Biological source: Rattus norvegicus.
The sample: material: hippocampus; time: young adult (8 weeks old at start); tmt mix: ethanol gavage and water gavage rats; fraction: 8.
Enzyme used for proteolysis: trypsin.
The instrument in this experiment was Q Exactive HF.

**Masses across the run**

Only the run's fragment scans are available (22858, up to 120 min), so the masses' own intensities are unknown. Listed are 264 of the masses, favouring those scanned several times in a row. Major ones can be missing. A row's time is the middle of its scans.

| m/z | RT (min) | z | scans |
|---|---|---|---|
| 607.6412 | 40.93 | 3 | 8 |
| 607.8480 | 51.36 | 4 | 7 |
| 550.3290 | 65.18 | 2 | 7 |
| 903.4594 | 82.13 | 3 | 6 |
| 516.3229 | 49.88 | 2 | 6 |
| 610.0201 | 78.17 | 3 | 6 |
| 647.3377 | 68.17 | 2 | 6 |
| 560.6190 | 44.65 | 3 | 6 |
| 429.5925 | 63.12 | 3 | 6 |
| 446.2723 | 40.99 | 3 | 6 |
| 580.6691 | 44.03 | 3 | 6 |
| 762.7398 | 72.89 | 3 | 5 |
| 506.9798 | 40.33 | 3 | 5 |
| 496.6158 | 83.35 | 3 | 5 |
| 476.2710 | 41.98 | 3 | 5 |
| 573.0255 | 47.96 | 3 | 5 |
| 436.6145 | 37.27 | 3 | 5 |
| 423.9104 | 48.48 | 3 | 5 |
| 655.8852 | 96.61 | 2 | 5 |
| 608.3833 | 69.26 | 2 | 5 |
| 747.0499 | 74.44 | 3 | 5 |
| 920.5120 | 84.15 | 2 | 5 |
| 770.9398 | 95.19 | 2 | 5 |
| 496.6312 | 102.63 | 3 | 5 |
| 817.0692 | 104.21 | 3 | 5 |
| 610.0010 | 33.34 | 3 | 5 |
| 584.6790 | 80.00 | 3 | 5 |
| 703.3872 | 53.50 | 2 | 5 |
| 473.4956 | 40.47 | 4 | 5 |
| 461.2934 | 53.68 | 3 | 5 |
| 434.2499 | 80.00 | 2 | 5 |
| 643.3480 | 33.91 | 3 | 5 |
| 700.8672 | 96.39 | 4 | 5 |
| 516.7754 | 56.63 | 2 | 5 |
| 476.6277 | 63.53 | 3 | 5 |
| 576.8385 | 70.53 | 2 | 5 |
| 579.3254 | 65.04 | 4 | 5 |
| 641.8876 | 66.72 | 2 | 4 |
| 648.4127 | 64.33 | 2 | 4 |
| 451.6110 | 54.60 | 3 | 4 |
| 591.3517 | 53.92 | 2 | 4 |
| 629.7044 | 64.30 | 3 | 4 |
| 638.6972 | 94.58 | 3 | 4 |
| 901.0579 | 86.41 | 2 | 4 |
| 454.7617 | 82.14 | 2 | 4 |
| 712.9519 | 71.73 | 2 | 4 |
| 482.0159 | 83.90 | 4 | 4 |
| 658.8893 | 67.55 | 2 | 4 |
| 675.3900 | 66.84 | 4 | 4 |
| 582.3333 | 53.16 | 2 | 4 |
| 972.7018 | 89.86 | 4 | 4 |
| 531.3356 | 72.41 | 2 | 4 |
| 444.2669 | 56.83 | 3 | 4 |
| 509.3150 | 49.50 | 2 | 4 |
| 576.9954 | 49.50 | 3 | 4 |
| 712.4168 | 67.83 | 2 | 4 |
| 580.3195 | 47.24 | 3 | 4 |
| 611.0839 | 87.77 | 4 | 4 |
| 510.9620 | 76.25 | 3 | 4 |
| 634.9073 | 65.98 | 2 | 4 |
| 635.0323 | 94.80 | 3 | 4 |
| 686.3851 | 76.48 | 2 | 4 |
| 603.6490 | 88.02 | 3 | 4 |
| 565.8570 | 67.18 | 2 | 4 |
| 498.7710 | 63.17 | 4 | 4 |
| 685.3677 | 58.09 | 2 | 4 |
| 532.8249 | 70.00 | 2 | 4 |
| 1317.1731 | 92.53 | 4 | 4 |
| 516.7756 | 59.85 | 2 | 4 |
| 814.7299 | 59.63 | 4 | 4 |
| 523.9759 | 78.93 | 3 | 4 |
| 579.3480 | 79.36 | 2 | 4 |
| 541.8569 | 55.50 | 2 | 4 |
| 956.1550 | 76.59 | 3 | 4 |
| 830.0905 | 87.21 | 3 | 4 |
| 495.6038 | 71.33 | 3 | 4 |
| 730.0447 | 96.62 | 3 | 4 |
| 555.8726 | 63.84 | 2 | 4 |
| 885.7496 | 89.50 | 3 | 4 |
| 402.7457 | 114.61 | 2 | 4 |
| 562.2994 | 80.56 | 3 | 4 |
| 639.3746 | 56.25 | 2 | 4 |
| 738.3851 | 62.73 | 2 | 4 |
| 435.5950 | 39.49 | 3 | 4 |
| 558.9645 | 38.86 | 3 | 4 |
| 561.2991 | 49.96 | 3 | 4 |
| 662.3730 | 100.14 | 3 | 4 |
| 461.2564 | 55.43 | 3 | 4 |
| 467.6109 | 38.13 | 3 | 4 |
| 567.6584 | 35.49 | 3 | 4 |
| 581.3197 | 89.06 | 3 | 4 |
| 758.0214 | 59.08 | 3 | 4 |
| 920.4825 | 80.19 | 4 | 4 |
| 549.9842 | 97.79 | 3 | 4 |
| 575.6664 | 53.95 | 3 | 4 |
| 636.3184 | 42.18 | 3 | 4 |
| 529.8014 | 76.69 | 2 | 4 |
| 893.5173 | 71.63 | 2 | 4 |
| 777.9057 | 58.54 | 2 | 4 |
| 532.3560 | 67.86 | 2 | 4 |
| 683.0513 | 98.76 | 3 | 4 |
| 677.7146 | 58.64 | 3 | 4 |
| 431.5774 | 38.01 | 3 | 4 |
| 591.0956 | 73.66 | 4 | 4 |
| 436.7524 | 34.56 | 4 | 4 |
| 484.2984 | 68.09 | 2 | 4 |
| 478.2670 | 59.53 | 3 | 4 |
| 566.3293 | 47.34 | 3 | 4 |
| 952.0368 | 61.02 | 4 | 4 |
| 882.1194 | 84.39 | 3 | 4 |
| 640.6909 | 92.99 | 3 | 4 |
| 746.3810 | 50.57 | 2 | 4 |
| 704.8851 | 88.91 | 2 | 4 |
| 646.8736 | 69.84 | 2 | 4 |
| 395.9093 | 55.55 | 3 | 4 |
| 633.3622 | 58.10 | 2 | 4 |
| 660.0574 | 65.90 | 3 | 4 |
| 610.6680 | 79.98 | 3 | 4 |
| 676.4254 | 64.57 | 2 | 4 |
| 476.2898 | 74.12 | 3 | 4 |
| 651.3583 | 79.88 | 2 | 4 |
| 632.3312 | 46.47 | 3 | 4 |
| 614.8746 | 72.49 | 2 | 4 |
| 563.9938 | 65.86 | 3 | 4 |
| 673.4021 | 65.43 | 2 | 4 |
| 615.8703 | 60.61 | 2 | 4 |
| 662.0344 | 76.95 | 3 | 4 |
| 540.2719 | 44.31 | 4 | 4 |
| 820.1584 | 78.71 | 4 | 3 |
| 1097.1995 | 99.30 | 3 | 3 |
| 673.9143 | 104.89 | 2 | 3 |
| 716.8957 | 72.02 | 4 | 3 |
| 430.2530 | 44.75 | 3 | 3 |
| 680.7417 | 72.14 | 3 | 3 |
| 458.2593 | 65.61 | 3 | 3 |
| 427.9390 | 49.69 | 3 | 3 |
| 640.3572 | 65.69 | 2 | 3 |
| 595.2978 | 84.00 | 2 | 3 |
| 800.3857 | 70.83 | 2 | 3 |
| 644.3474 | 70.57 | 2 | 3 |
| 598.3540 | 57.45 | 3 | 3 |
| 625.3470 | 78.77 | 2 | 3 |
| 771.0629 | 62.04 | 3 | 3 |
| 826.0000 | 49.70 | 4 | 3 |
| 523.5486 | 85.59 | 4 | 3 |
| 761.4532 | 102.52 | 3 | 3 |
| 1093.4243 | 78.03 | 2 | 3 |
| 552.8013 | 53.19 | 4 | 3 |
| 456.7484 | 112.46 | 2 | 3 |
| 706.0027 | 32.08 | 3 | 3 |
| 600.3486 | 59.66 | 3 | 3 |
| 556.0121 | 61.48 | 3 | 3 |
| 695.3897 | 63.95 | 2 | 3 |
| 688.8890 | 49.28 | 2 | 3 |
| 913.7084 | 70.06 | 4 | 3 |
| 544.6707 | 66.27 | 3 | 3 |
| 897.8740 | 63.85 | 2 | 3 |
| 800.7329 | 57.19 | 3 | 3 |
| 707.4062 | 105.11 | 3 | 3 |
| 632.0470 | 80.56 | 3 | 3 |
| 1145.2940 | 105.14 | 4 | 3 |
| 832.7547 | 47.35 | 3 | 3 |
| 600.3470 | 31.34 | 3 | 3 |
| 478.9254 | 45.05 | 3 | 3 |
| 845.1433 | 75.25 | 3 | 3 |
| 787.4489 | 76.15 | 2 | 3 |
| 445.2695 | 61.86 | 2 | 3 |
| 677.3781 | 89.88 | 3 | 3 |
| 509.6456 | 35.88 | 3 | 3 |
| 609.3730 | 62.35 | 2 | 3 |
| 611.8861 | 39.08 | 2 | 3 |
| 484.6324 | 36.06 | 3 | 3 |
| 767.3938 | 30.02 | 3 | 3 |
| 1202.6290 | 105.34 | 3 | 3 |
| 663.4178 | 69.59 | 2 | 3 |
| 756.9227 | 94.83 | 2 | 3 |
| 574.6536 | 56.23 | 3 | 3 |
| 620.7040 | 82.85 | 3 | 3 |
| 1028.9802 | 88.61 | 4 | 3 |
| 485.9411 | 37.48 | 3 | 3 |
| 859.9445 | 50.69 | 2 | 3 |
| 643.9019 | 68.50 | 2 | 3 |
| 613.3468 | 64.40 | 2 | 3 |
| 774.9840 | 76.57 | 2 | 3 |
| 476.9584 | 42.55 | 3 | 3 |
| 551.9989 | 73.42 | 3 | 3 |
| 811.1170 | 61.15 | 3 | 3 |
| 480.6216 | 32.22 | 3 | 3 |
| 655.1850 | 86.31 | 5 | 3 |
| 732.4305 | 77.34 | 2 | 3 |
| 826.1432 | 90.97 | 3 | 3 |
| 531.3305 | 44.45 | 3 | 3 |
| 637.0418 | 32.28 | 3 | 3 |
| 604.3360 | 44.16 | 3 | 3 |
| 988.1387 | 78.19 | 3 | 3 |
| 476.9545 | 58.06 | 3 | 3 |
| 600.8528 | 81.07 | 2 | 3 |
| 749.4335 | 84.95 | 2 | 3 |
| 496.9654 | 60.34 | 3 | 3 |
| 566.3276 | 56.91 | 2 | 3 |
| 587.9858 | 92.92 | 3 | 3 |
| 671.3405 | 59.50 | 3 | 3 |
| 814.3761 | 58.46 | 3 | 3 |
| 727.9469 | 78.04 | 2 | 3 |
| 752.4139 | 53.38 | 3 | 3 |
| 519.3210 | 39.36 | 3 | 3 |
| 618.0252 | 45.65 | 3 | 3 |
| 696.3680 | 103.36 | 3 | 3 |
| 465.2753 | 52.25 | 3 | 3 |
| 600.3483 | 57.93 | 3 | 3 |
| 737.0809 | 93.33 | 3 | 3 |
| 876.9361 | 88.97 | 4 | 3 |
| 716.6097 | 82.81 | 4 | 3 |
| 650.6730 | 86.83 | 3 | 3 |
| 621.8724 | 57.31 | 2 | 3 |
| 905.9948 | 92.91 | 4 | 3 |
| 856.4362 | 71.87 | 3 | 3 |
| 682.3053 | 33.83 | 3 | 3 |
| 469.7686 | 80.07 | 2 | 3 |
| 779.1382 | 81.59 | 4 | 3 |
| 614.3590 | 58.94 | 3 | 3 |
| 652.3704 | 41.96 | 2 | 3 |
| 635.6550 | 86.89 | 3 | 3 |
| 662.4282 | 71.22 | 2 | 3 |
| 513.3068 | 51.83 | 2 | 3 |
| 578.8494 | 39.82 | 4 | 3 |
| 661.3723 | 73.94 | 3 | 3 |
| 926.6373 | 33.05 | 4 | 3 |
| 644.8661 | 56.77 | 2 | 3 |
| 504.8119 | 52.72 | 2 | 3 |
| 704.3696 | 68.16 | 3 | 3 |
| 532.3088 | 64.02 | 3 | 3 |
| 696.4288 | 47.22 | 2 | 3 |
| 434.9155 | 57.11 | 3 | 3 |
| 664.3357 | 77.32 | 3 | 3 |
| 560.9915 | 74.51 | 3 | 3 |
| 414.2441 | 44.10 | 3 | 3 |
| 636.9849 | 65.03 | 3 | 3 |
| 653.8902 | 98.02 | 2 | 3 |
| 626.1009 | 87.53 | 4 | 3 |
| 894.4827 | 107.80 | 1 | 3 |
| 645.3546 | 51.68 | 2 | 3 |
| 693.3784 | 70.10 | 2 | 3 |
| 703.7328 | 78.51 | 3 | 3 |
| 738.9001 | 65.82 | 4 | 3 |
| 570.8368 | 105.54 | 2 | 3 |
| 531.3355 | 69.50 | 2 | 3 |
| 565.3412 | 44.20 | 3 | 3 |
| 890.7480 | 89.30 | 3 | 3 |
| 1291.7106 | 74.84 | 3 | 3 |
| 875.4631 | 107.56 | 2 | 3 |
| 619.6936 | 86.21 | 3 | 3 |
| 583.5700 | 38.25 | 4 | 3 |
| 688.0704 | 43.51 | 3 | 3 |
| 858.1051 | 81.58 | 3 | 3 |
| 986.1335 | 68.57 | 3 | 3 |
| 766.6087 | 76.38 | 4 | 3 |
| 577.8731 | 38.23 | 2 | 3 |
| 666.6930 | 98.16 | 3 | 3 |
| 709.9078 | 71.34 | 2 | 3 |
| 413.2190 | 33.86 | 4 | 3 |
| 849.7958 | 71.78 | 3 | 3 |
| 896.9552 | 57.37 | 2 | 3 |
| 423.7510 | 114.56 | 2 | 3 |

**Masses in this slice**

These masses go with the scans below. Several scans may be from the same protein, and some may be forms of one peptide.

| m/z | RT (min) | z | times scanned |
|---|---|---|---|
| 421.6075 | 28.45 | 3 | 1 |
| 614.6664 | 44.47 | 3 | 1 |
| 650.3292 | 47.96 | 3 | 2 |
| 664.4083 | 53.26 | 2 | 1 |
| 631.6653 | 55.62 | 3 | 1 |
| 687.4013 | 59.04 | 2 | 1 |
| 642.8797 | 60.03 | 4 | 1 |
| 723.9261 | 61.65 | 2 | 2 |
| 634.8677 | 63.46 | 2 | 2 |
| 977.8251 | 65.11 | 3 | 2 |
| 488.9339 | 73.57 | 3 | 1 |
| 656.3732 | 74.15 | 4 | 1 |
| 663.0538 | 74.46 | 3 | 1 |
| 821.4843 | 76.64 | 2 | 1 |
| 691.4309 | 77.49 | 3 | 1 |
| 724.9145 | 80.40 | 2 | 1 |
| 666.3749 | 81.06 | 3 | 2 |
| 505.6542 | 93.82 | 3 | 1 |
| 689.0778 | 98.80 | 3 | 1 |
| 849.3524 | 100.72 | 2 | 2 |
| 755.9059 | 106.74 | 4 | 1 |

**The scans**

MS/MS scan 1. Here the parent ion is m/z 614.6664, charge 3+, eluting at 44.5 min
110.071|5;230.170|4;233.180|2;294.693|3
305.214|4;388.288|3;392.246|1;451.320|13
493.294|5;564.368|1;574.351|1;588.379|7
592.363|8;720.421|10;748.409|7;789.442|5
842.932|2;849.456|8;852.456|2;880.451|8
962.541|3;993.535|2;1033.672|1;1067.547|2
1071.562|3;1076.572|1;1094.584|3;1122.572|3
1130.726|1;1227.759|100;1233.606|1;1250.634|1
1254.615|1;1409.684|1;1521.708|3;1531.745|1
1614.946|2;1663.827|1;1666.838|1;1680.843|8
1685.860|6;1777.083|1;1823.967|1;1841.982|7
Ranked matches:
* (+304.21)-STVQC(+57.02)LTC(+57.02)HK(+304.21), almost certain
Source protein: Ubiquitin carboxyl-terminal hydrolase 8 (Usp8, D3ZN39)
Annotated peaks: y1 (451.320) | y2 (588.379) | y2^2 (294.693) | y3 (748.409) | y4 (849.456) | y5 (962.541) | y6 (1122.572) | y7 (1250.634) | b1 (392.246) | b2 (493.294) | b3 (592.363) | b4 (720.421) | b5 (880.451) | b6 (993.535) | b7 (1094.584) | b8 (1254.615) | y7-NH3 (1233.606) | b3-H2O (574.351) | b7-H2O (1076.572) | a3 (564.368) | a5 (852.456) | precursor (1841.982) | immonium H (110.071) | intact tag (305.214)

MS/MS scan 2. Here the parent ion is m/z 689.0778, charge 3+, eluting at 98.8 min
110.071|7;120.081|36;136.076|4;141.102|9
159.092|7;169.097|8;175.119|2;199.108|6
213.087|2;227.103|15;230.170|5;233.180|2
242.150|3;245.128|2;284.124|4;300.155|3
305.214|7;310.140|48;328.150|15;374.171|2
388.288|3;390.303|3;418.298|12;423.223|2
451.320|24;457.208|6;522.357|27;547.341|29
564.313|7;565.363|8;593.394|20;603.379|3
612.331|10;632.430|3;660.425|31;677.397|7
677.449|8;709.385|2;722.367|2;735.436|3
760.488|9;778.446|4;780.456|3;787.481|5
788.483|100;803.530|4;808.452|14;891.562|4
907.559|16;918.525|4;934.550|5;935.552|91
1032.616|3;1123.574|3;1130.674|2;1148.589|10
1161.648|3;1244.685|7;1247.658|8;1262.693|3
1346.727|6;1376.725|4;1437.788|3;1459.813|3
Ranked matches:
* (+304.21)-IELQFPETLPAAK(+304.21), almost certain
Source protein: Contactin-3 (Cntn3, Q62682)
Annotated peaks: y1 (451.320) | y2 (522.357) | y3 (593.394) | y5 (803.530) | y8 (1130.674) | b1 (418.298) | b2 (547.341) | b3 (660.425) | b4 (788.483) | b5 (935.552) | b7 (1161.648) | b8 (1262.693) | b5-NH3 (918.525) | b8-H2O (1244.685) | a1 (390.303) | a3 (632.430) | a4 (760.488) | a5 (907.559) | int(PA-CO) (141.102) | int(PA) (169.097) | int(PE-CO) (199.108) | int(PE) (227.103) | int(LQ) (242.150) | int(FP) (245.128) | int(PET-H2O) (310.140) | int(PET) (328.150) | int(FPE) (374.171) | immonium F (120.081) | intact tag (305.214)
Probably mixed in: (+304.21)-GSYPVWEDFINK(+304.21) [z=3] - y2 (565.363) | b3 (612.331) | b4 (709.385) | b5 (808.452) | b7 (1123.574)

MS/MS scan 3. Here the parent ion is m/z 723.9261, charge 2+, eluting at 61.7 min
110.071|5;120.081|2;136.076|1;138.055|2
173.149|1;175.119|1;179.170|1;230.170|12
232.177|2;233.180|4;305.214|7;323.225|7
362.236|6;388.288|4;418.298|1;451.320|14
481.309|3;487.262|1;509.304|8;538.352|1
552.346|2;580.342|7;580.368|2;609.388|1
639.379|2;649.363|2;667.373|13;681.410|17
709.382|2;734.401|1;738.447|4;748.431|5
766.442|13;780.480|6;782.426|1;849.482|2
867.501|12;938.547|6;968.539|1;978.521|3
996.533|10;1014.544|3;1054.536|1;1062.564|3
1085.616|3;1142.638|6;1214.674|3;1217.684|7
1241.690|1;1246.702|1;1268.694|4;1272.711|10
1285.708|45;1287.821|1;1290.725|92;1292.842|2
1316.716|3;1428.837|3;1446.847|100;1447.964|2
Ranked matches:
* (+304.21)-GFASVTEK(+304.21), almost certain
Source protein: Dynein axonemal assembly factor 10 (Dnaaf10, A0ABK0LB32)
Annotated peaks: y1 (451.320) | y2 (580.368) | y3 (681.410) | y4 (780.480) | y6 (938.547) | y7 (1085.616) | b1 (362.236) | b2 (509.304) | b3 (580.342) | b4 (667.373) | b5 (766.442) | b7 (996.533) | b4-H2O (649.363) | b5-H2O (748.431) | b6-H2O (849.482) | b7-H2O (978.521) | a2 (481.309) | a3 (552.346) | a4 (639.379) | a5 (738.447) | a7 (968.539) | precursor (1446.847) | immonium F (120.081) | intact tag (305.214)

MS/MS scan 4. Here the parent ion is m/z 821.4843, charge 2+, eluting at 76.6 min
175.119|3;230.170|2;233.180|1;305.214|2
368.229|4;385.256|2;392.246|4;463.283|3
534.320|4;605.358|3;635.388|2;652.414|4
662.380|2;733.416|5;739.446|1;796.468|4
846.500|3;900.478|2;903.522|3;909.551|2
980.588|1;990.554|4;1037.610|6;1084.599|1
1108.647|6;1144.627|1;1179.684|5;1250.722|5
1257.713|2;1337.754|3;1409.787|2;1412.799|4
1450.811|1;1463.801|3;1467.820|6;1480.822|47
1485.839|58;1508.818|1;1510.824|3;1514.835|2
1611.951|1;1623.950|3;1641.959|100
Ranked matches:
* (+304.21)-SAAAGALGSPGLPLR, almost certain
Source protein: Liprin-alpha-3 (Ppfia3, Q91Z79)
Annotated peaks: y1 (175.119) | y3 (385.256) | y6 (652.414) | y7 (739.446) | y8 (796.468) | y9 (909.551) | y10 (980.588) | y11 (1037.610) | y12 (1108.647) | y13 (1179.684) | y14 (1250.722) | b1 (392.246) | b2 (463.283) | b3 (534.320) | b4 (605.358) | b5 (662.380) | b6 (733.416) | b7 (846.500) | b8 (903.522) | b9 (990.554) | b11 (1144.627) | b12 (1257.713) | y3-NH3 (368.229) | y6-NH3 (635.388) | precursor (1641.959) | intact tag (305.214)

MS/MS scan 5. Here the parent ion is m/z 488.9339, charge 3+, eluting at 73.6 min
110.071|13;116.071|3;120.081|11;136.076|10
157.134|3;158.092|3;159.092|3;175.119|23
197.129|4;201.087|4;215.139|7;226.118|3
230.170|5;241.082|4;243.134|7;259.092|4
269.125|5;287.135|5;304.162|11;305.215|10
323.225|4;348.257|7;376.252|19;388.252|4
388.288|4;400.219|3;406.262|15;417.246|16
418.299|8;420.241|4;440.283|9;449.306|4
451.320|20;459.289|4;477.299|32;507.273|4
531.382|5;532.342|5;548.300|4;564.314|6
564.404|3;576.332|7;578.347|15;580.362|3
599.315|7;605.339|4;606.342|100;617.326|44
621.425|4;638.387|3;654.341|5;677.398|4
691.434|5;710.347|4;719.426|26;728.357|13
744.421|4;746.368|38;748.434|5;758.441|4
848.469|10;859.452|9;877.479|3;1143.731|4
Ranked matches:
* (+304.21)-TAELEEALER, almost certain
Source protein: Liprin-alpha-3 (Ppfia3, Q91Z79)
Annotated peaks: y1 (175.119) | y2 (304.162) | y3 (417.246) | y5 (617.326) | y6 (746.368) | y7 (859.452) | b1 (406.262) | b2 (477.299) | b3 (606.342) | b4 (719.426) | b5 (848.469) | y1-NH3 (158.092) | y2-NH3 (287.135) | y3-NH3 (400.219) | y5-H2O (599.315) | y6-H2O (728.357) | b2-H2O (459.289) | a2 (449.306) | a3 (578.347) | a4 (691.434) | int(AE) (201.087) | int(EL-CO) (215.139) | int(EE-H2O) (241.082) | int(EL) (243.134) | int(EE) (259.092) | intact tag (305.215)

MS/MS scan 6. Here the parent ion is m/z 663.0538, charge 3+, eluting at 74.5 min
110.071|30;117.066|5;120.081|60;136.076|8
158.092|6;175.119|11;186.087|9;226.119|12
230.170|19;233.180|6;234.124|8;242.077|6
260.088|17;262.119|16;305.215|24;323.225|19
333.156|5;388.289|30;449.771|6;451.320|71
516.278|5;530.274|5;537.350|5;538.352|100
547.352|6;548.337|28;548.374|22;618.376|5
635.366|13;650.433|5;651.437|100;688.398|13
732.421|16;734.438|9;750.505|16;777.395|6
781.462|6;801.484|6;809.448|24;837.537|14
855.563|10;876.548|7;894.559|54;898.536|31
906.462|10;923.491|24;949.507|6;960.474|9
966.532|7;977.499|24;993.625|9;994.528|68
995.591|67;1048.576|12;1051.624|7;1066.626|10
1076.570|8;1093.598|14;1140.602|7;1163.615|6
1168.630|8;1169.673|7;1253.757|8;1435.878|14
Ranked matches:
* DK(+304.21)NFNAVGSVLSK(+304.21), almost certain
Source protein: Vacuolar protein sorting-associated protein 33A (Vps33a, Q63615)
Annotated peaks: y1 (451.320) | y2 (538.352) | y3 (651.437) | y4 (750.505) | y5 (837.537) | y6 (894.559) | y7 (993.625) | b2 (548.337) | b4 (809.448) | b5 (923.491) | b6 (994.528) | b7 (1093.598) | y6-H2O (876.548) | b5-NH3 (906.462) | b6-NH3 (977.499) | b7-NH3 (1076.570) | a6 (966.532) | int(NA-CO) (158.092) | int(NA) (186.087) | int(NF-CO) (234.124) | int(NF) (262.119) | int(FNA) (333.156) | int(K(+304.21)N) (547.352) | immonium F (120.081) | intact tag (305.215)

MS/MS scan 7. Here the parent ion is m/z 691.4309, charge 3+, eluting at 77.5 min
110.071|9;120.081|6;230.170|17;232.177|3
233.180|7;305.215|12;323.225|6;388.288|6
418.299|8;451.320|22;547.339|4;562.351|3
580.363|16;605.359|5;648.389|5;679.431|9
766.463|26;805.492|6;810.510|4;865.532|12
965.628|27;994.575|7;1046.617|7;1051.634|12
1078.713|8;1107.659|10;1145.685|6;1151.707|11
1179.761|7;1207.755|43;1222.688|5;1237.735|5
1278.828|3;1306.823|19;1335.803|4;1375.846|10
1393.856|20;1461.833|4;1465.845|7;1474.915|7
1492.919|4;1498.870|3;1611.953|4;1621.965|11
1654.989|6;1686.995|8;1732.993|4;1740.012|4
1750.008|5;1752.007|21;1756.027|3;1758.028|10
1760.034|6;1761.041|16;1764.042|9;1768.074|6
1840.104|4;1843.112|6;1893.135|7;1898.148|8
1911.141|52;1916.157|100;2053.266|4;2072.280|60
Ranked matches:
* (+304.21)-LK(+304.21)DLEVSVEK(+304.21), almost certain
Source protein: BAG family molecular chaperone regulator 1 (Bag1, B0K019)
Annotated peaks: y1 (451.320) | y2 (580.363) | y3 (679.431) | y4 (766.463) | y5 (865.532) | y6 (994.575) | y7 (1107.659) | y8 (1222.688) | y9 (1654.989) | b1 (418.299) | b3 (965.628) | b4 (1078.713) | b5 (1207.755) | b6 (1306.823) | b7 (1393.856) | b8 (1492.919) | b9 (1621.965) | y2-H2O (562.351) | b7-H2O (1375.846) | b8-H2O (1474.915) | a5 (1179.761) | a6 (1278.828) | precursor (2072.280) | intact tag (305.215)

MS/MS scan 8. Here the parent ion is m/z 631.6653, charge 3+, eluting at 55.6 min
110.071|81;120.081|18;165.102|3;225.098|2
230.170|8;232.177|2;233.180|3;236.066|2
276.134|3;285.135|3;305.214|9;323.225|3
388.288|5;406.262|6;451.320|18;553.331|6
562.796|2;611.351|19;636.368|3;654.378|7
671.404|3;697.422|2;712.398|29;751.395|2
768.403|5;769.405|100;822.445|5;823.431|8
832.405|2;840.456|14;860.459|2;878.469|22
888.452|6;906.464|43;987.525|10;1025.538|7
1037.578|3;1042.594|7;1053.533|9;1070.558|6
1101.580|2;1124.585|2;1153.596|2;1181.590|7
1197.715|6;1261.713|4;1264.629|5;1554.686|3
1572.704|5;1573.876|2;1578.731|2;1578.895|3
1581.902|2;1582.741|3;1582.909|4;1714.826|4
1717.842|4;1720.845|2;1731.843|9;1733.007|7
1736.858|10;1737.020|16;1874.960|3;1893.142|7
Ranked matches:
* (+304.21)-TFTDHFQTC(+57.02)K(+304.21), almost certain
Source protein: Repulsive guidance molecule BMP co-receptor a (Rgma, D4A188)
Annotated peaks: y1 (451.320) | y2 (611.351) | y3 (712.398) | y4 (840.456) | y5 (987.525) | y6 (1124.585) | y6^2 (562.796) | b1 (406.262) | b2 (553.331) | b3 (654.378) | b4 (769.405) | b5 (906.464) | b6 (1053.533) | b7 (1181.590) | y4-H2O (822.445) | y4-NH3 (823.431) | b3-H2O (636.368) | b4-H2O (751.395) | b5-H2O (888.452) | b8-H2O (1264.629) | a5 (878.469) | a6 (1025.538) | a7 (1153.596) | int(FQ) (276.134) | int(HF) (285.135) | immonium H (110.071) | immonium F (120.081) | intact tag (305.214)

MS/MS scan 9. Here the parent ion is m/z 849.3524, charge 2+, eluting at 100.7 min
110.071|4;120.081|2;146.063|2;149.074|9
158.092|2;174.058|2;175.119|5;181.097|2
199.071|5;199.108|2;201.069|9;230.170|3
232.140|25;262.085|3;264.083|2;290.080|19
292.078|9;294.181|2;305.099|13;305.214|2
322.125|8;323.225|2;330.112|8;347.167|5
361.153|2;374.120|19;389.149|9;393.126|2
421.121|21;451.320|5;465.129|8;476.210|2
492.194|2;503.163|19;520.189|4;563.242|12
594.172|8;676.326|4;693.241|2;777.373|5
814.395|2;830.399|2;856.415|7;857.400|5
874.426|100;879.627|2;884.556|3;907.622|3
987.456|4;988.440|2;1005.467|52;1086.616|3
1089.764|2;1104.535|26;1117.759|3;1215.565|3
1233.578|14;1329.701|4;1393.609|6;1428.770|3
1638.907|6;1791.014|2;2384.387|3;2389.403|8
Ranked matches:
* (+42.01)-MMC(+57.02)EVMPTISEDGR, almost certain
Source protein: Liprin-alpha-3 (Ppfia3, Q91Z79)
Annotated peaks: y1 (175.119) | y2 (232.140) | y3 (347.167) | y4 (476.210) | y5 (563.242) | y6 (676.326) | y7 (777.373) | y8 (874.426) | y9 (1005.467) | y10 (1104.535) | y11 (1233.578) | y12 (1393.609) | b1 (174.058) | b2 (305.099) | b3 (465.129) | b4 (594.172) | b5 (693.241) | y1-NH3 (158.092) | y8-H2O (856.415) | y8-NH3 (857.400) | y9-H2O (987.456) | y9-NH3 (988.440) | y11-H2O (1215.565) | a1 (146.063) | int(PT-H2O) (181.097) | int(PT) (199.108) | int(C(+57.02)E-CO) (262.085) | int(MC(+57.02)-CO) (264.083) | int(C(+57.02)E) (290.080) | int(MC(+57.02)) (292.078) | int(C(+57.02)EV) (389.149) | int(MC(+57.02)E) (421.121) | int(MC(+57.02)EV) (520.189)

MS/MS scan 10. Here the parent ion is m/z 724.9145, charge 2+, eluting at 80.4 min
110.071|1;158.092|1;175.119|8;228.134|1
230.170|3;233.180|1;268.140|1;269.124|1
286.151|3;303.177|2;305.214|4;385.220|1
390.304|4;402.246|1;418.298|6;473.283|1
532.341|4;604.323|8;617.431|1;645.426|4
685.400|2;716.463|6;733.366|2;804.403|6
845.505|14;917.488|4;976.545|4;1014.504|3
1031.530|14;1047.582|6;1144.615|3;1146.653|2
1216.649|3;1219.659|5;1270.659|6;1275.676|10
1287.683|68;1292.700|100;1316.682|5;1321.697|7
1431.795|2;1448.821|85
Ranked matches:
* (+304.21)-INIAEMAVQR, almost certain
Source protein: Contactin-associated protein 1 (Cntnap1, P97846)
Annotated peaks: y1 (175.119) | y2 (303.177) | y3 (402.246) | y4 (473.283) | y5 (604.323) | y6 (733.366) | y7 (804.403) | y8 (917.488) | y9 (1031.530) | b1 (418.298) | b2 (532.341) | b3 (645.426) | b4 (716.463) | b5 (845.505) | b6 (976.545) | b7 (1047.582) | b8 (1146.653) | y1-NH3 (158.092) | y2-NH3 (286.151) | y3-NH3 (385.220) | y9-NH3 (1014.504) | a1 (390.304) | a3 (617.431) | precursor (1448.821) | intact tag (305.214)

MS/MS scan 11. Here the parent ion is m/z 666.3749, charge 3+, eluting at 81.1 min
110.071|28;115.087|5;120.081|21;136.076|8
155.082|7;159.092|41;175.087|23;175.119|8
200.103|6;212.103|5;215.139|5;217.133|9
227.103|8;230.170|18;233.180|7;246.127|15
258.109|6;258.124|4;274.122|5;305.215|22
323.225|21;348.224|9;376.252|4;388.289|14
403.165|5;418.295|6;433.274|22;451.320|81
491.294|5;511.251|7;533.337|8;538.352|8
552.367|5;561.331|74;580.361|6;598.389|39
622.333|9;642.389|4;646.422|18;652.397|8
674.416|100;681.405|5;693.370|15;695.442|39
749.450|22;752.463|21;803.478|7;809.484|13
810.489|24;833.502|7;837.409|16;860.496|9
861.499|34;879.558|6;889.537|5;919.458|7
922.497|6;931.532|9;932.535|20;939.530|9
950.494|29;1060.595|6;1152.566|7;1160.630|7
Ranked matches:
* (+304.21)-QQIWAQEGGPFK(+304.21), almost certain
Source protein: Large ribosomal subunit protein bL32m (Mrpl32, D4AEG6)
Annotated peaks: y1 (451.320) | y2 (598.389) | y3 (695.442) | y3^2 (348.224) | y4 (752.463) | y5 (809.484) | b1 (433.274) | b2 (561.331) | b3 (674.416) | b4 (860.496) | b5 (931.532) | a2 (533.337) | a3 (646.422) | int(GP) (155.082) | int(AQ) (200.103) | int(GGP) (212.103) | int(QE) (258.109) | int(WA) (258.124) | immonium F (120.081) | immonium W (159.092) | intact tag (305.215)

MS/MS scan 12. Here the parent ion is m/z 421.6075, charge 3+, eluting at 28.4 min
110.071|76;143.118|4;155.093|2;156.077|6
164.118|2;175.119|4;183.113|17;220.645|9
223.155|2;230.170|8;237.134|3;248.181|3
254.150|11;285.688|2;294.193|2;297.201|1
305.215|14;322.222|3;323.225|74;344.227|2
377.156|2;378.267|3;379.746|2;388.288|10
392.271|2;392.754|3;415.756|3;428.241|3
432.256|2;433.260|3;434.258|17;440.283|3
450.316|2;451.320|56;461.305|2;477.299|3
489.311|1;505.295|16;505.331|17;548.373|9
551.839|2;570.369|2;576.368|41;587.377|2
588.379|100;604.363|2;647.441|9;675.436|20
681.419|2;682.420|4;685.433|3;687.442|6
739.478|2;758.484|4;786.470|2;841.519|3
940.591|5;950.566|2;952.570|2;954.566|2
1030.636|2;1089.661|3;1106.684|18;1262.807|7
Ranked matches: no confident match

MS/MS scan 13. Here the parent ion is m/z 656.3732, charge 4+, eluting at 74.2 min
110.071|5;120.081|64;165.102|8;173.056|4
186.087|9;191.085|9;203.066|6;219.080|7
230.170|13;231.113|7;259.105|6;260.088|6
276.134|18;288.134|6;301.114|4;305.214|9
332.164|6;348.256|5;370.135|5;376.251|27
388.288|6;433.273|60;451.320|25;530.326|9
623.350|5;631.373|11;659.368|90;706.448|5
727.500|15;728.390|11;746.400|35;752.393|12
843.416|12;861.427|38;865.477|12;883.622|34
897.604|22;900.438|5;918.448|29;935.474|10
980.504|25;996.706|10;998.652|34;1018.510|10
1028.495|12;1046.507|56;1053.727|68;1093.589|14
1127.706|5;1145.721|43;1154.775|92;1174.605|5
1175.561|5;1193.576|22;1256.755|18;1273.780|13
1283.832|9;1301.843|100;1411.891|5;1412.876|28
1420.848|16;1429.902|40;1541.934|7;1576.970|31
Ranked matches:
* (+304.21)-AGPESDGQFQFTGIK(+304.21)K(+304.21), almost certain
Source protein: ATP synthase F(0) complex subunit k, mitochondrial (Atp5mk, Q9JJW3)
Annotated peaks: y1 (451.320) | y2 (883.622) | y3 (996.706) | y4 (1053.727) | y5 (1154.775) | y6 (1301.843) | y7 (1429.902) | y8 (1576.970) | b1 (376.251) | b2 (433.273) | b3 (530.326) | b4 (659.368) | b5 (746.400) | b6 (861.427) | b7 (918.448) | b8 (1046.507) | b9 (1193.576) | y6-H2O (1283.832) | y7-H2O (1411.891) | y7-NH3 (1412.876) | y7-H2O^2 (706.448) | b5-H2O (728.390) | b6-H2O (843.416) | b7-H2O (900.438) | b8-H2O (1028.495) | b9-H2O (1175.561) | a1 (348.256) | a4 (631.373) | a8 (1018.510) | int(DG) (173.056) | int(GQ) (186.087) | int(SD) (203.066) | int(SDG) (260.088) | int(QF) (276.134) | int(DGQ) (301.114) | immonium F (120.081) | intact tag (305.214)

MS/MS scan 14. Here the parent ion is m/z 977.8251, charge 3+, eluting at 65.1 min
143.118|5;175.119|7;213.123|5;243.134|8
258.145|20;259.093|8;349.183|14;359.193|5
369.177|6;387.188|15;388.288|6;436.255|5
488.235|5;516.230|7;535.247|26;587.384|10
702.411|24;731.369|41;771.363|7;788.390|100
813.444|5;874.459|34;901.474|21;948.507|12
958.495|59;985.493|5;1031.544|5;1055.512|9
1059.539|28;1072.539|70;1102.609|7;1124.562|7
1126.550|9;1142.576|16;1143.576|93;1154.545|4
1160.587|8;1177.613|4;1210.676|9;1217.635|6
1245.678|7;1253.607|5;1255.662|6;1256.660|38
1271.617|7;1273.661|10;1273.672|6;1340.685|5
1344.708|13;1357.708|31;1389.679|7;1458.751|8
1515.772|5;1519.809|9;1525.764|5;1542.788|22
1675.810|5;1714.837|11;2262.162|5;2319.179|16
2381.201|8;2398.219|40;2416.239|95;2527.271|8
Ranked matches:
* SGLEEPGK(+304.21)DGDGQTLANGLGPVGESSR, almost certain
Source protein: Liprin-alpha-3 (Ppfia3, Q91Z79)
Annotated peaks: y1 (175.119) | y3 (349.183) | y5 (535.247) | y7 (731.369) | y8 (788.390) | y9 (901.474) | y10 (958.495) | y11 (1072.539) | y12 (1143.576) | y13 (1256.660) | y14 (1357.708) | y16 (1542.788) | y18 (1714.837) | y20 (2262.162) | y21 (2319.179) | y22 (2416.239) | b3 (258.145) | b4 (387.188) | b5 (516.230) | b8 (1102.609) | b9 (1217.635) | b11 (1389.679) | b14 (1675.810) | y8-NH3 (771.363) | y11-NH3 (1055.512) | y12-NH3 (1126.550) | y14-NH3 (1340.685) | y16-NH3 (1525.764) | y22-H2O (2398.219) | y23-H2O (2527.271) | b4-H2O (369.177) | a4 (359.193) | a5 (488.235) | int(LE) (243.134) | int(EE) (259.093) | int(PGK(+304.21)) (587.384) | int(PGK(+304.21)D) (702.411) | int(PGK(+304.21)DGD) (874.459)

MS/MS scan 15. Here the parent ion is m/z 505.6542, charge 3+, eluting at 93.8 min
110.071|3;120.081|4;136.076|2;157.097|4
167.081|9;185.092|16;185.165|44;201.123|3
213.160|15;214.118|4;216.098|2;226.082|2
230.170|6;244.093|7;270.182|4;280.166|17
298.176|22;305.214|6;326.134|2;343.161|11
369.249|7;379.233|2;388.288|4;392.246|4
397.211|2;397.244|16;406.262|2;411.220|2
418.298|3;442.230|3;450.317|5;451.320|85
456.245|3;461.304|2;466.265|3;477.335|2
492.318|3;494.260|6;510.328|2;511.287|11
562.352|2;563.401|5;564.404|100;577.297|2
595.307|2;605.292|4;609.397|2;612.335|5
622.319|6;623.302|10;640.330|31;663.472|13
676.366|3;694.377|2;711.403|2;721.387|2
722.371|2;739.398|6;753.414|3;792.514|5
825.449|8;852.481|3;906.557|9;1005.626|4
Ranked matches:
* VLPSIVNEVLK(+304.21), almost certain
Source protein: Prohibitin-2 (Phb2, Q5XIH7)
Annotated peaks: y1 (451.320) | y2 (564.404) | y3 (663.472) | y4 (792.514) | y5 (906.557) | y6 (1005.626) | b2 (213.160) | b4 (397.244) | b5 (510.328) | b6 (609.397) | b8 (852.481) | b4-H2O (379.233) | b5-H2O (492.318) | a2 (185.165) | a4 (369.249) | int(PS-CO) (157.097) | int(PS-H2O) (167.081) | int(PS) (185.092) | int(SI) (201.123) | int(VN) (214.118) | int(NE-CO) (216.098) | int(NE-H2O) (226.082) | int(NE) (244.093) | int(LPS-H2O) (280.166) | int(LPS) (298.176) | int(VNE) (343.161) | int(VNEV) (442.230) | int(IVNE) (456.245) | int(PSIVN) (511.287) | int(PSIVNE) (640.330) | intact tag (305.214)

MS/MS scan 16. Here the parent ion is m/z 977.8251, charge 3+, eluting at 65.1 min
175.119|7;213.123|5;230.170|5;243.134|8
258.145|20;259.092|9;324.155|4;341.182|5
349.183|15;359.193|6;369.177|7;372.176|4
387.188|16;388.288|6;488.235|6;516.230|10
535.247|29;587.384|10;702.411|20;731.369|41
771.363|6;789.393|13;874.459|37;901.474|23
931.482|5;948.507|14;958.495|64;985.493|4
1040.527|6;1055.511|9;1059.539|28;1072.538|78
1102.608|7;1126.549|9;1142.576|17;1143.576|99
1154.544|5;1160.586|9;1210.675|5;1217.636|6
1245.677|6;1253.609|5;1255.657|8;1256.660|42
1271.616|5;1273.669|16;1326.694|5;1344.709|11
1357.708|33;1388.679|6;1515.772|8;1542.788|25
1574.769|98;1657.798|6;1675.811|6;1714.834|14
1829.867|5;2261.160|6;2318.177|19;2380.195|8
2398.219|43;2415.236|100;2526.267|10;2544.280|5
The same precursor as scan 14 and at about the same time. Shared peaks include scan 14's y9, y10, y11, y12, y13, y14, y16 and y18.
Ranked matches:
* SGLEEPGK(+304.21)DGDGQTLANGLGPVGESSR, almost certain
Source protein: Liprin-alpha-3 (Ppfia3, Q91Z79)
Annotated peaks: y1 (175.119) | y3 (349.183) | y5 (535.247) | y7 (731.369) | y9 (901.474) | y10 (958.495) | y11 (1072.538) | y12 (1143.576) | y13 (1256.660) | y14 (1357.708) | y16 (1542.788) | y18 (1714.834) | y19 (1829.867) | b3 (258.145) | b4 (387.188) | b5 (516.230) | b8 (1102.608) | b9 (1217.636) | b13 (1574.769) | b14 (1675.811) | y8-NH3 (771.363) | y11-NH3 (1055.511) | y12-NH3 (1126.549) | y22-H2O (2398.219) | b4-H2O (369.177) | b22-NH3 (2380.195) | a4 (359.193) | a5 (488.235) | int(LE) (243.134) | int(EE) (259.092) | int(LEE) (372.176) | int(PGK(+304.21)) (587.384) | int(PGK(+304.21)D) (702.411) | int(PGK(+304.21)DGD) (874.459)

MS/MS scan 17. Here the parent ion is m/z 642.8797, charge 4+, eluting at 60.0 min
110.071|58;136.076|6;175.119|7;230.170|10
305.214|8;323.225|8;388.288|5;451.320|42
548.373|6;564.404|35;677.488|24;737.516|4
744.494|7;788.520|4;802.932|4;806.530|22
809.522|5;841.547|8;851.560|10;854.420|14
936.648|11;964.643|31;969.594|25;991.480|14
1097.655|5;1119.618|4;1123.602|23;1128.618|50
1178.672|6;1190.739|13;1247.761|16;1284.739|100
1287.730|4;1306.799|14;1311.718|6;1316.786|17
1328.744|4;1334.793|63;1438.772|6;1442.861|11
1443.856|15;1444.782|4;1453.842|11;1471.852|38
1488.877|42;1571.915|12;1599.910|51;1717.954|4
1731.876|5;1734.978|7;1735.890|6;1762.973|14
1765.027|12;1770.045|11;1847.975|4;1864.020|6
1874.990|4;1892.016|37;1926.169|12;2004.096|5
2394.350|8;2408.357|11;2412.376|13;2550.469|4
Ranked matches:
* (+304.21)-K(+304.21)NIPEGSHQYELLK(+304.21), almost certain
Source protein: MOB kinase activator 1A (Mob1a, Q3T1J9)
Annotated peaks: y1 (451.320) | y2 (564.404) | y3 (677.488) | y4 (806.530) | y5 (969.594) | y6 (1097.655) | y11^2 (802.932) | y12 (1717.954) | b1 (737.516) | b2 (851.560) | b3 (964.643) | b5 (1190.739) | b6 (1247.761) | b7 (1334.793) | b8 (1471.852) | b9 (1599.910) | b10 (1762.973) | b11 (1892.016) | y4-H2O (788.520) | b7-H2O (1316.786) | b8-H2O (1453.842) | b11-NH3 (1874.990) | a3 (936.648) | a7 (1306.799) | a8 (1443.856) | a9 (1571.915) | a10 (1734.978) | a11 (1864.020) | immonium H (110.071) | immonium Y (136.076) | intact tag (305.214)

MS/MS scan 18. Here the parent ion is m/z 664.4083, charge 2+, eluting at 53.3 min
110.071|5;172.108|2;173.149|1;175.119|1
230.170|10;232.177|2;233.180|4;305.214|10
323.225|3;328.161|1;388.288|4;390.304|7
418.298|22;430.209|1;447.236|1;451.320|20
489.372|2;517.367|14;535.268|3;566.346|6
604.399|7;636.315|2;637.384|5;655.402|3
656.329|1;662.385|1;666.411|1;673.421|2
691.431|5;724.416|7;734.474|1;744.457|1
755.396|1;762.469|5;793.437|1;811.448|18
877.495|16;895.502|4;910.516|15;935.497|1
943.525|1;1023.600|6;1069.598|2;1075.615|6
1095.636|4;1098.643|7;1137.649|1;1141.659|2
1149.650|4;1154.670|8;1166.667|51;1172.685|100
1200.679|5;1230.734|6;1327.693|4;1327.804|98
Ranked matches:
* (+304.21)-LVSSADK(+304.21), almost certain
Source protein: Transmembrane and coiled-coil domain family 3 (Tmcc3, A0ABK0LNJ4)
Annotated peaks: y1 (451.320) | y2 (566.346) | y3 (637.384) | y4 (724.416) | y5 (811.448) | y6 (910.516) | b1 (418.298) | b2 (517.367) | b3 (604.399) | b4 (691.431) | b5 (762.469) | b6 (877.495) | y5-H2O (793.437) | b4-H2O (673.421) | b5-H2O (744.457) | a1 (390.304) | a2 (489.372) | a5 (734.474) | precursor-H2O^2 (655.402) | precursor (1327.804) | intact tag (305.214)

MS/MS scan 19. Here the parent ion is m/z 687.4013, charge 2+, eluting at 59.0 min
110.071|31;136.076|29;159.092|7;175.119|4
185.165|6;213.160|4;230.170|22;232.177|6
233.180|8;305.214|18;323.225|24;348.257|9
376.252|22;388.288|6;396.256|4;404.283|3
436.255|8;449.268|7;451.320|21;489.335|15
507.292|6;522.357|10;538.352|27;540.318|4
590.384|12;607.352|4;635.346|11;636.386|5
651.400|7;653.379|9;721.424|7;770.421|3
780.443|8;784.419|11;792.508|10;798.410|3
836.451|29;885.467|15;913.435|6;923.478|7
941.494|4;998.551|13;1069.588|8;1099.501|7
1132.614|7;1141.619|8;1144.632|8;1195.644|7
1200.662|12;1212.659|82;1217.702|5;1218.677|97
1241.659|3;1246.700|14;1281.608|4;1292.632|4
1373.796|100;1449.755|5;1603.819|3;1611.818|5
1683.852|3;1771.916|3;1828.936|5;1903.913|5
Ranked matches:
* (+304.21)-ALTMDSK(+304.21), almost certain
Source protein: Neurotrophic factor BDNF precursor form (Bdnf, P23363)
Annotated peaks: y1 (451.320) | y2 (538.352) | y3 (653.379) | y4 (784.419) | y5 (885.467) | y6 (998.551) | b1 (376.252) | b2 (489.335) | b3 (590.384) | b4 (721.424) | b5 (836.451) | b6 (923.478) | a1 (348.257) | precursor (1373.796) | intact tag (305.214)

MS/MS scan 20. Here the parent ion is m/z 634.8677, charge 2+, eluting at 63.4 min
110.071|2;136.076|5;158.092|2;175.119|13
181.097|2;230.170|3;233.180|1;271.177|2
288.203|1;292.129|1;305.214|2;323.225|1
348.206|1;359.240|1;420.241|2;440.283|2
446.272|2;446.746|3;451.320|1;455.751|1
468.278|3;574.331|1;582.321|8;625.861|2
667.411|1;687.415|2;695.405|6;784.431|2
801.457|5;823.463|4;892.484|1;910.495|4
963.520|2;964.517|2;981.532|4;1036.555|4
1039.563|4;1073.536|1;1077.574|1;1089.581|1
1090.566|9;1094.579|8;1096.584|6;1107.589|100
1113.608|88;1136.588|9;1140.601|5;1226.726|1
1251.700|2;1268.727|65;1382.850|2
Ranked matches:
* (+304.21)-YNLQSALR, almost certain
Source protein: Contactin-associated protein 1 (Cntnap1, P97846)
Annotated peaks: y1 (175.119) | y2 (288.203) | y3 (359.240) | y4 (446.272) | y5 (574.331) | y6 (687.415) | y7 (801.457) | b1 (468.278) | b2 (582.321) | b3 (695.405) | b4 (823.463) | b5 (910.495) | b6 (981.532) | y1-NH3 (158.092) | y2-NH3 (271.177) | y7-NH3 (784.431) | b5-H2O (892.484) | b6-H2O (963.520) | a1 (440.283) | a3 (667.411) | precursor-H2O^2 (625.861) | precursor (1268.727) | immonium Y (136.076) | intact tag (305.214)

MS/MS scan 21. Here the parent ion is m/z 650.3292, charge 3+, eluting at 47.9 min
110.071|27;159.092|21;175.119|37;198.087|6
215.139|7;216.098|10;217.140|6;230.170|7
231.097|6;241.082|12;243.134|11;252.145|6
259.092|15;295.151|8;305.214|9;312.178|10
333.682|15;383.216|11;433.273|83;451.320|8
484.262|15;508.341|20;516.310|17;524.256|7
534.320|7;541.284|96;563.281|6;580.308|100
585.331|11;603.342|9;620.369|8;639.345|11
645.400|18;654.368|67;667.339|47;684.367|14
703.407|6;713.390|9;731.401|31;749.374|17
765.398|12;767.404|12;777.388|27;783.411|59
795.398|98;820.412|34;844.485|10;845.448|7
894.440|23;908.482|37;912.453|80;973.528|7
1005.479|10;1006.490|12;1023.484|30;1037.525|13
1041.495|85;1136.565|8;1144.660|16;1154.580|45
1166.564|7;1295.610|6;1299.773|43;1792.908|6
Ranked matches:
* (+304.21)-QM(+15.99)SQLEEELGTAHR, almost certain
Source protein: Liprin-alpha-3 (Ppfia3, Q91Z79)
Annotated peaks: y1 (175.119) | y2 (312.178) | y3 (383.216) | y4 (484.262) | y5 (541.284) | y6 (654.368) | y7 (783.411) | y8 (912.453) | y9 (1041.495) | y10 (1154.580) | b1 (433.273) | b2 (580.308) | b3 (667.339) | b4 (795.398) | b5 (908.482) | b6 (1037.525) | b7 (1166.564) | b8 (1295.610) | y2-NH3 (295.151) | y5-NH3 (524.256) | y7-H2O (765.398) | y8-H2O (894.440) | y9-H2O (1023.484) | y10-H2O (1136.565) | b2-CH4SO (516.310) | b2-NH3 (563.281) | b3-CH4SO (603.342) | b4-CH4SO (731.401) | b4-H2O (777.388) | b5-CH4SO (844.485) | b6-CH4SO (973.528) | a3 (639.345) | a4 (767.404) | int(SQ-H2O) (198.087) | int(LE-CO) (215.139) | int(SQ) (216.098) | int(EE-CO) (231.097) | int(EE-H2O) (241.082) | int(LE) (243.134) | int(EE) (259.092) | immonium H (110.071) | intact tag (305.214)

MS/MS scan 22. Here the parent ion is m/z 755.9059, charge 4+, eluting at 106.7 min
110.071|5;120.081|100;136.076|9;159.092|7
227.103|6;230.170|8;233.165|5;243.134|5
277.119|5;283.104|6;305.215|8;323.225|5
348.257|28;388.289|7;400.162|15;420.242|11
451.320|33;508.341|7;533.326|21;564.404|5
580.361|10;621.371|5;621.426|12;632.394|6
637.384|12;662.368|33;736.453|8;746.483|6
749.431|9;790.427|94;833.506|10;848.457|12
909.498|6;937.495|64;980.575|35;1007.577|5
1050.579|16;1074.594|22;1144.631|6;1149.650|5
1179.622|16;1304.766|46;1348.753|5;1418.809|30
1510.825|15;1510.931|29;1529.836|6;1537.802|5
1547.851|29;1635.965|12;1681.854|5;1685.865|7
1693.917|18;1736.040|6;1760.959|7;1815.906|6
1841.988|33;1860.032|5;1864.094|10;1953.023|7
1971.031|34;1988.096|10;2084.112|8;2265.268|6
Ranked matches:
* (+304.21)-DIEQFIEFFENPAFRPDGLK(+304.21), almost certain
Source protein: Elongator complex protein 3 (Elp3, D4ACM1)
Annotated peaks: y1 (451.320) | y2 (564.404) | y3 (621.426) | y4 (736.453) | y5 (833.506) | y9 (1304.766) | y10 (1418.809) | y11 (1547.851) | y13 (1841.988) | y14 (1971.031) | y15 (2084.112) | b1 (420.242) | b2 (533.326) | b3 (662.368) | b4 (790.427) | b5 (937.495) | b6 (1050.579) | b7 (1179.622) | y11-H2O (1529.836) | y14-H2O (1953.023) | a5 (909.498) | int(IE) (243.134) | int(EF) (277.119) | immonium F (120.081) | intact tag (305.215)

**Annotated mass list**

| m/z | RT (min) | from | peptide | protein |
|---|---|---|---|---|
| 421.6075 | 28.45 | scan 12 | unlabelled | - |
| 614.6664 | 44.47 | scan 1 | (+304.21)-STVQC(+57.02)LTC(+57.02)HK(+304.21) | Usp8 |
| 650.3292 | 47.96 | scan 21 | (+304.21)-QM(+15.99)SQLEEELGTAHR | Ppfia3 |
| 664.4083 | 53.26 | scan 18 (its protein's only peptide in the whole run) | (+304.21)-LVSSADK(+304.21) | Tmcc3 (rests on one peptide) |
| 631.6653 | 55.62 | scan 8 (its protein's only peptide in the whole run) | (+304.21)-TFTDHFQTC(+57.02)K(+304.21) | Rgma (rests on one peptide) |
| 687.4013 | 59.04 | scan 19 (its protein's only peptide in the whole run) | (+304.21)-ALTMDSK(+304.21) | Bdnf (rests on one peptide) |
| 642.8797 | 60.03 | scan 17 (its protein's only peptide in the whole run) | (+304.21)-K(+304.21)NIPEGSHQYELLK(+304.21) | Mob1a (rests on one peptide) |
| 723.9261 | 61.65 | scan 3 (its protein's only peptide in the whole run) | (+304.21)-GFASVTEK(+304.21) | Dnaaf10 (rests on one peptide) |
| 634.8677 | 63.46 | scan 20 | (+304.21)-YNLQSALR | Cntnap1 |
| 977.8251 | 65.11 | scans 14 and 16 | SGLEEPGK(+304.21)DGDGQTLANGLGPVGESSR | Ppfia3 |
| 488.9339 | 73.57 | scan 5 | (+304.21)-TAELEEALER | Ppfia3 |
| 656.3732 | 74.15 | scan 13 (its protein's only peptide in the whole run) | (+304.21)-AGPESDGQFQFTGIK(+304.21)K(+304.21) | Atp5mk (rests on one peptide) |
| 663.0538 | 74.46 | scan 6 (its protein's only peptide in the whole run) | DK(+304.21)NFNAVGSVLSK(+304.21) | Vps33a (rests on one peptide) |
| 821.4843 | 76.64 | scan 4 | (+304.21)-SAAAGALGSPGLPLR | Ppfia3 |
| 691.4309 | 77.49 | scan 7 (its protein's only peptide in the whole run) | (+304.21)-LK(+304.21)DLEVSVEK(+304.21) | Bag1 (rests on one peptide) |
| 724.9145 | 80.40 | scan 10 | (+304.21)-INIAEMAVQR | Cntnap1 |
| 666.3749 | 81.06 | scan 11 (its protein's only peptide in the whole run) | (+304.21)-QQIWAQEGGPFK(+304.21) | Mrpl32 (rests on one peptide) |
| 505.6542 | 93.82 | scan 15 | VLPSIVNEVLK(+304.21) | Phb2 |
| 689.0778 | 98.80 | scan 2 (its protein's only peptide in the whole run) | (+304.21)-IELQFPETLPAAK(+304.21) | Cntn3 (rests on one peptide) |
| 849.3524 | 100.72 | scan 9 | (+42.01)-MMC(+57.02)EVMPTISEDGR | Ppfia3 |
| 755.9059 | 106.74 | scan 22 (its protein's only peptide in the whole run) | (+304.21)-DIEQFIEFFENPAFRPDGLK(+304.21) | Elp3 (rests on one peptide) |

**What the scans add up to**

- Scans 4, 5, 9, 14, 16 and 21: 5 peptides of Liprin-alpha-3 (Ppfia3, Q91Z79). These scans cover residues 1-14, 207-233, 235-244, 262-275 and 1154-1168 of its 1192 residues.
- Scans 10 and 20: 2 peptides of Contactin-associated protein 1 (Cntnap1, P97846). These scans cover residues 333-342 and 1012-1019 of its 1381 residues.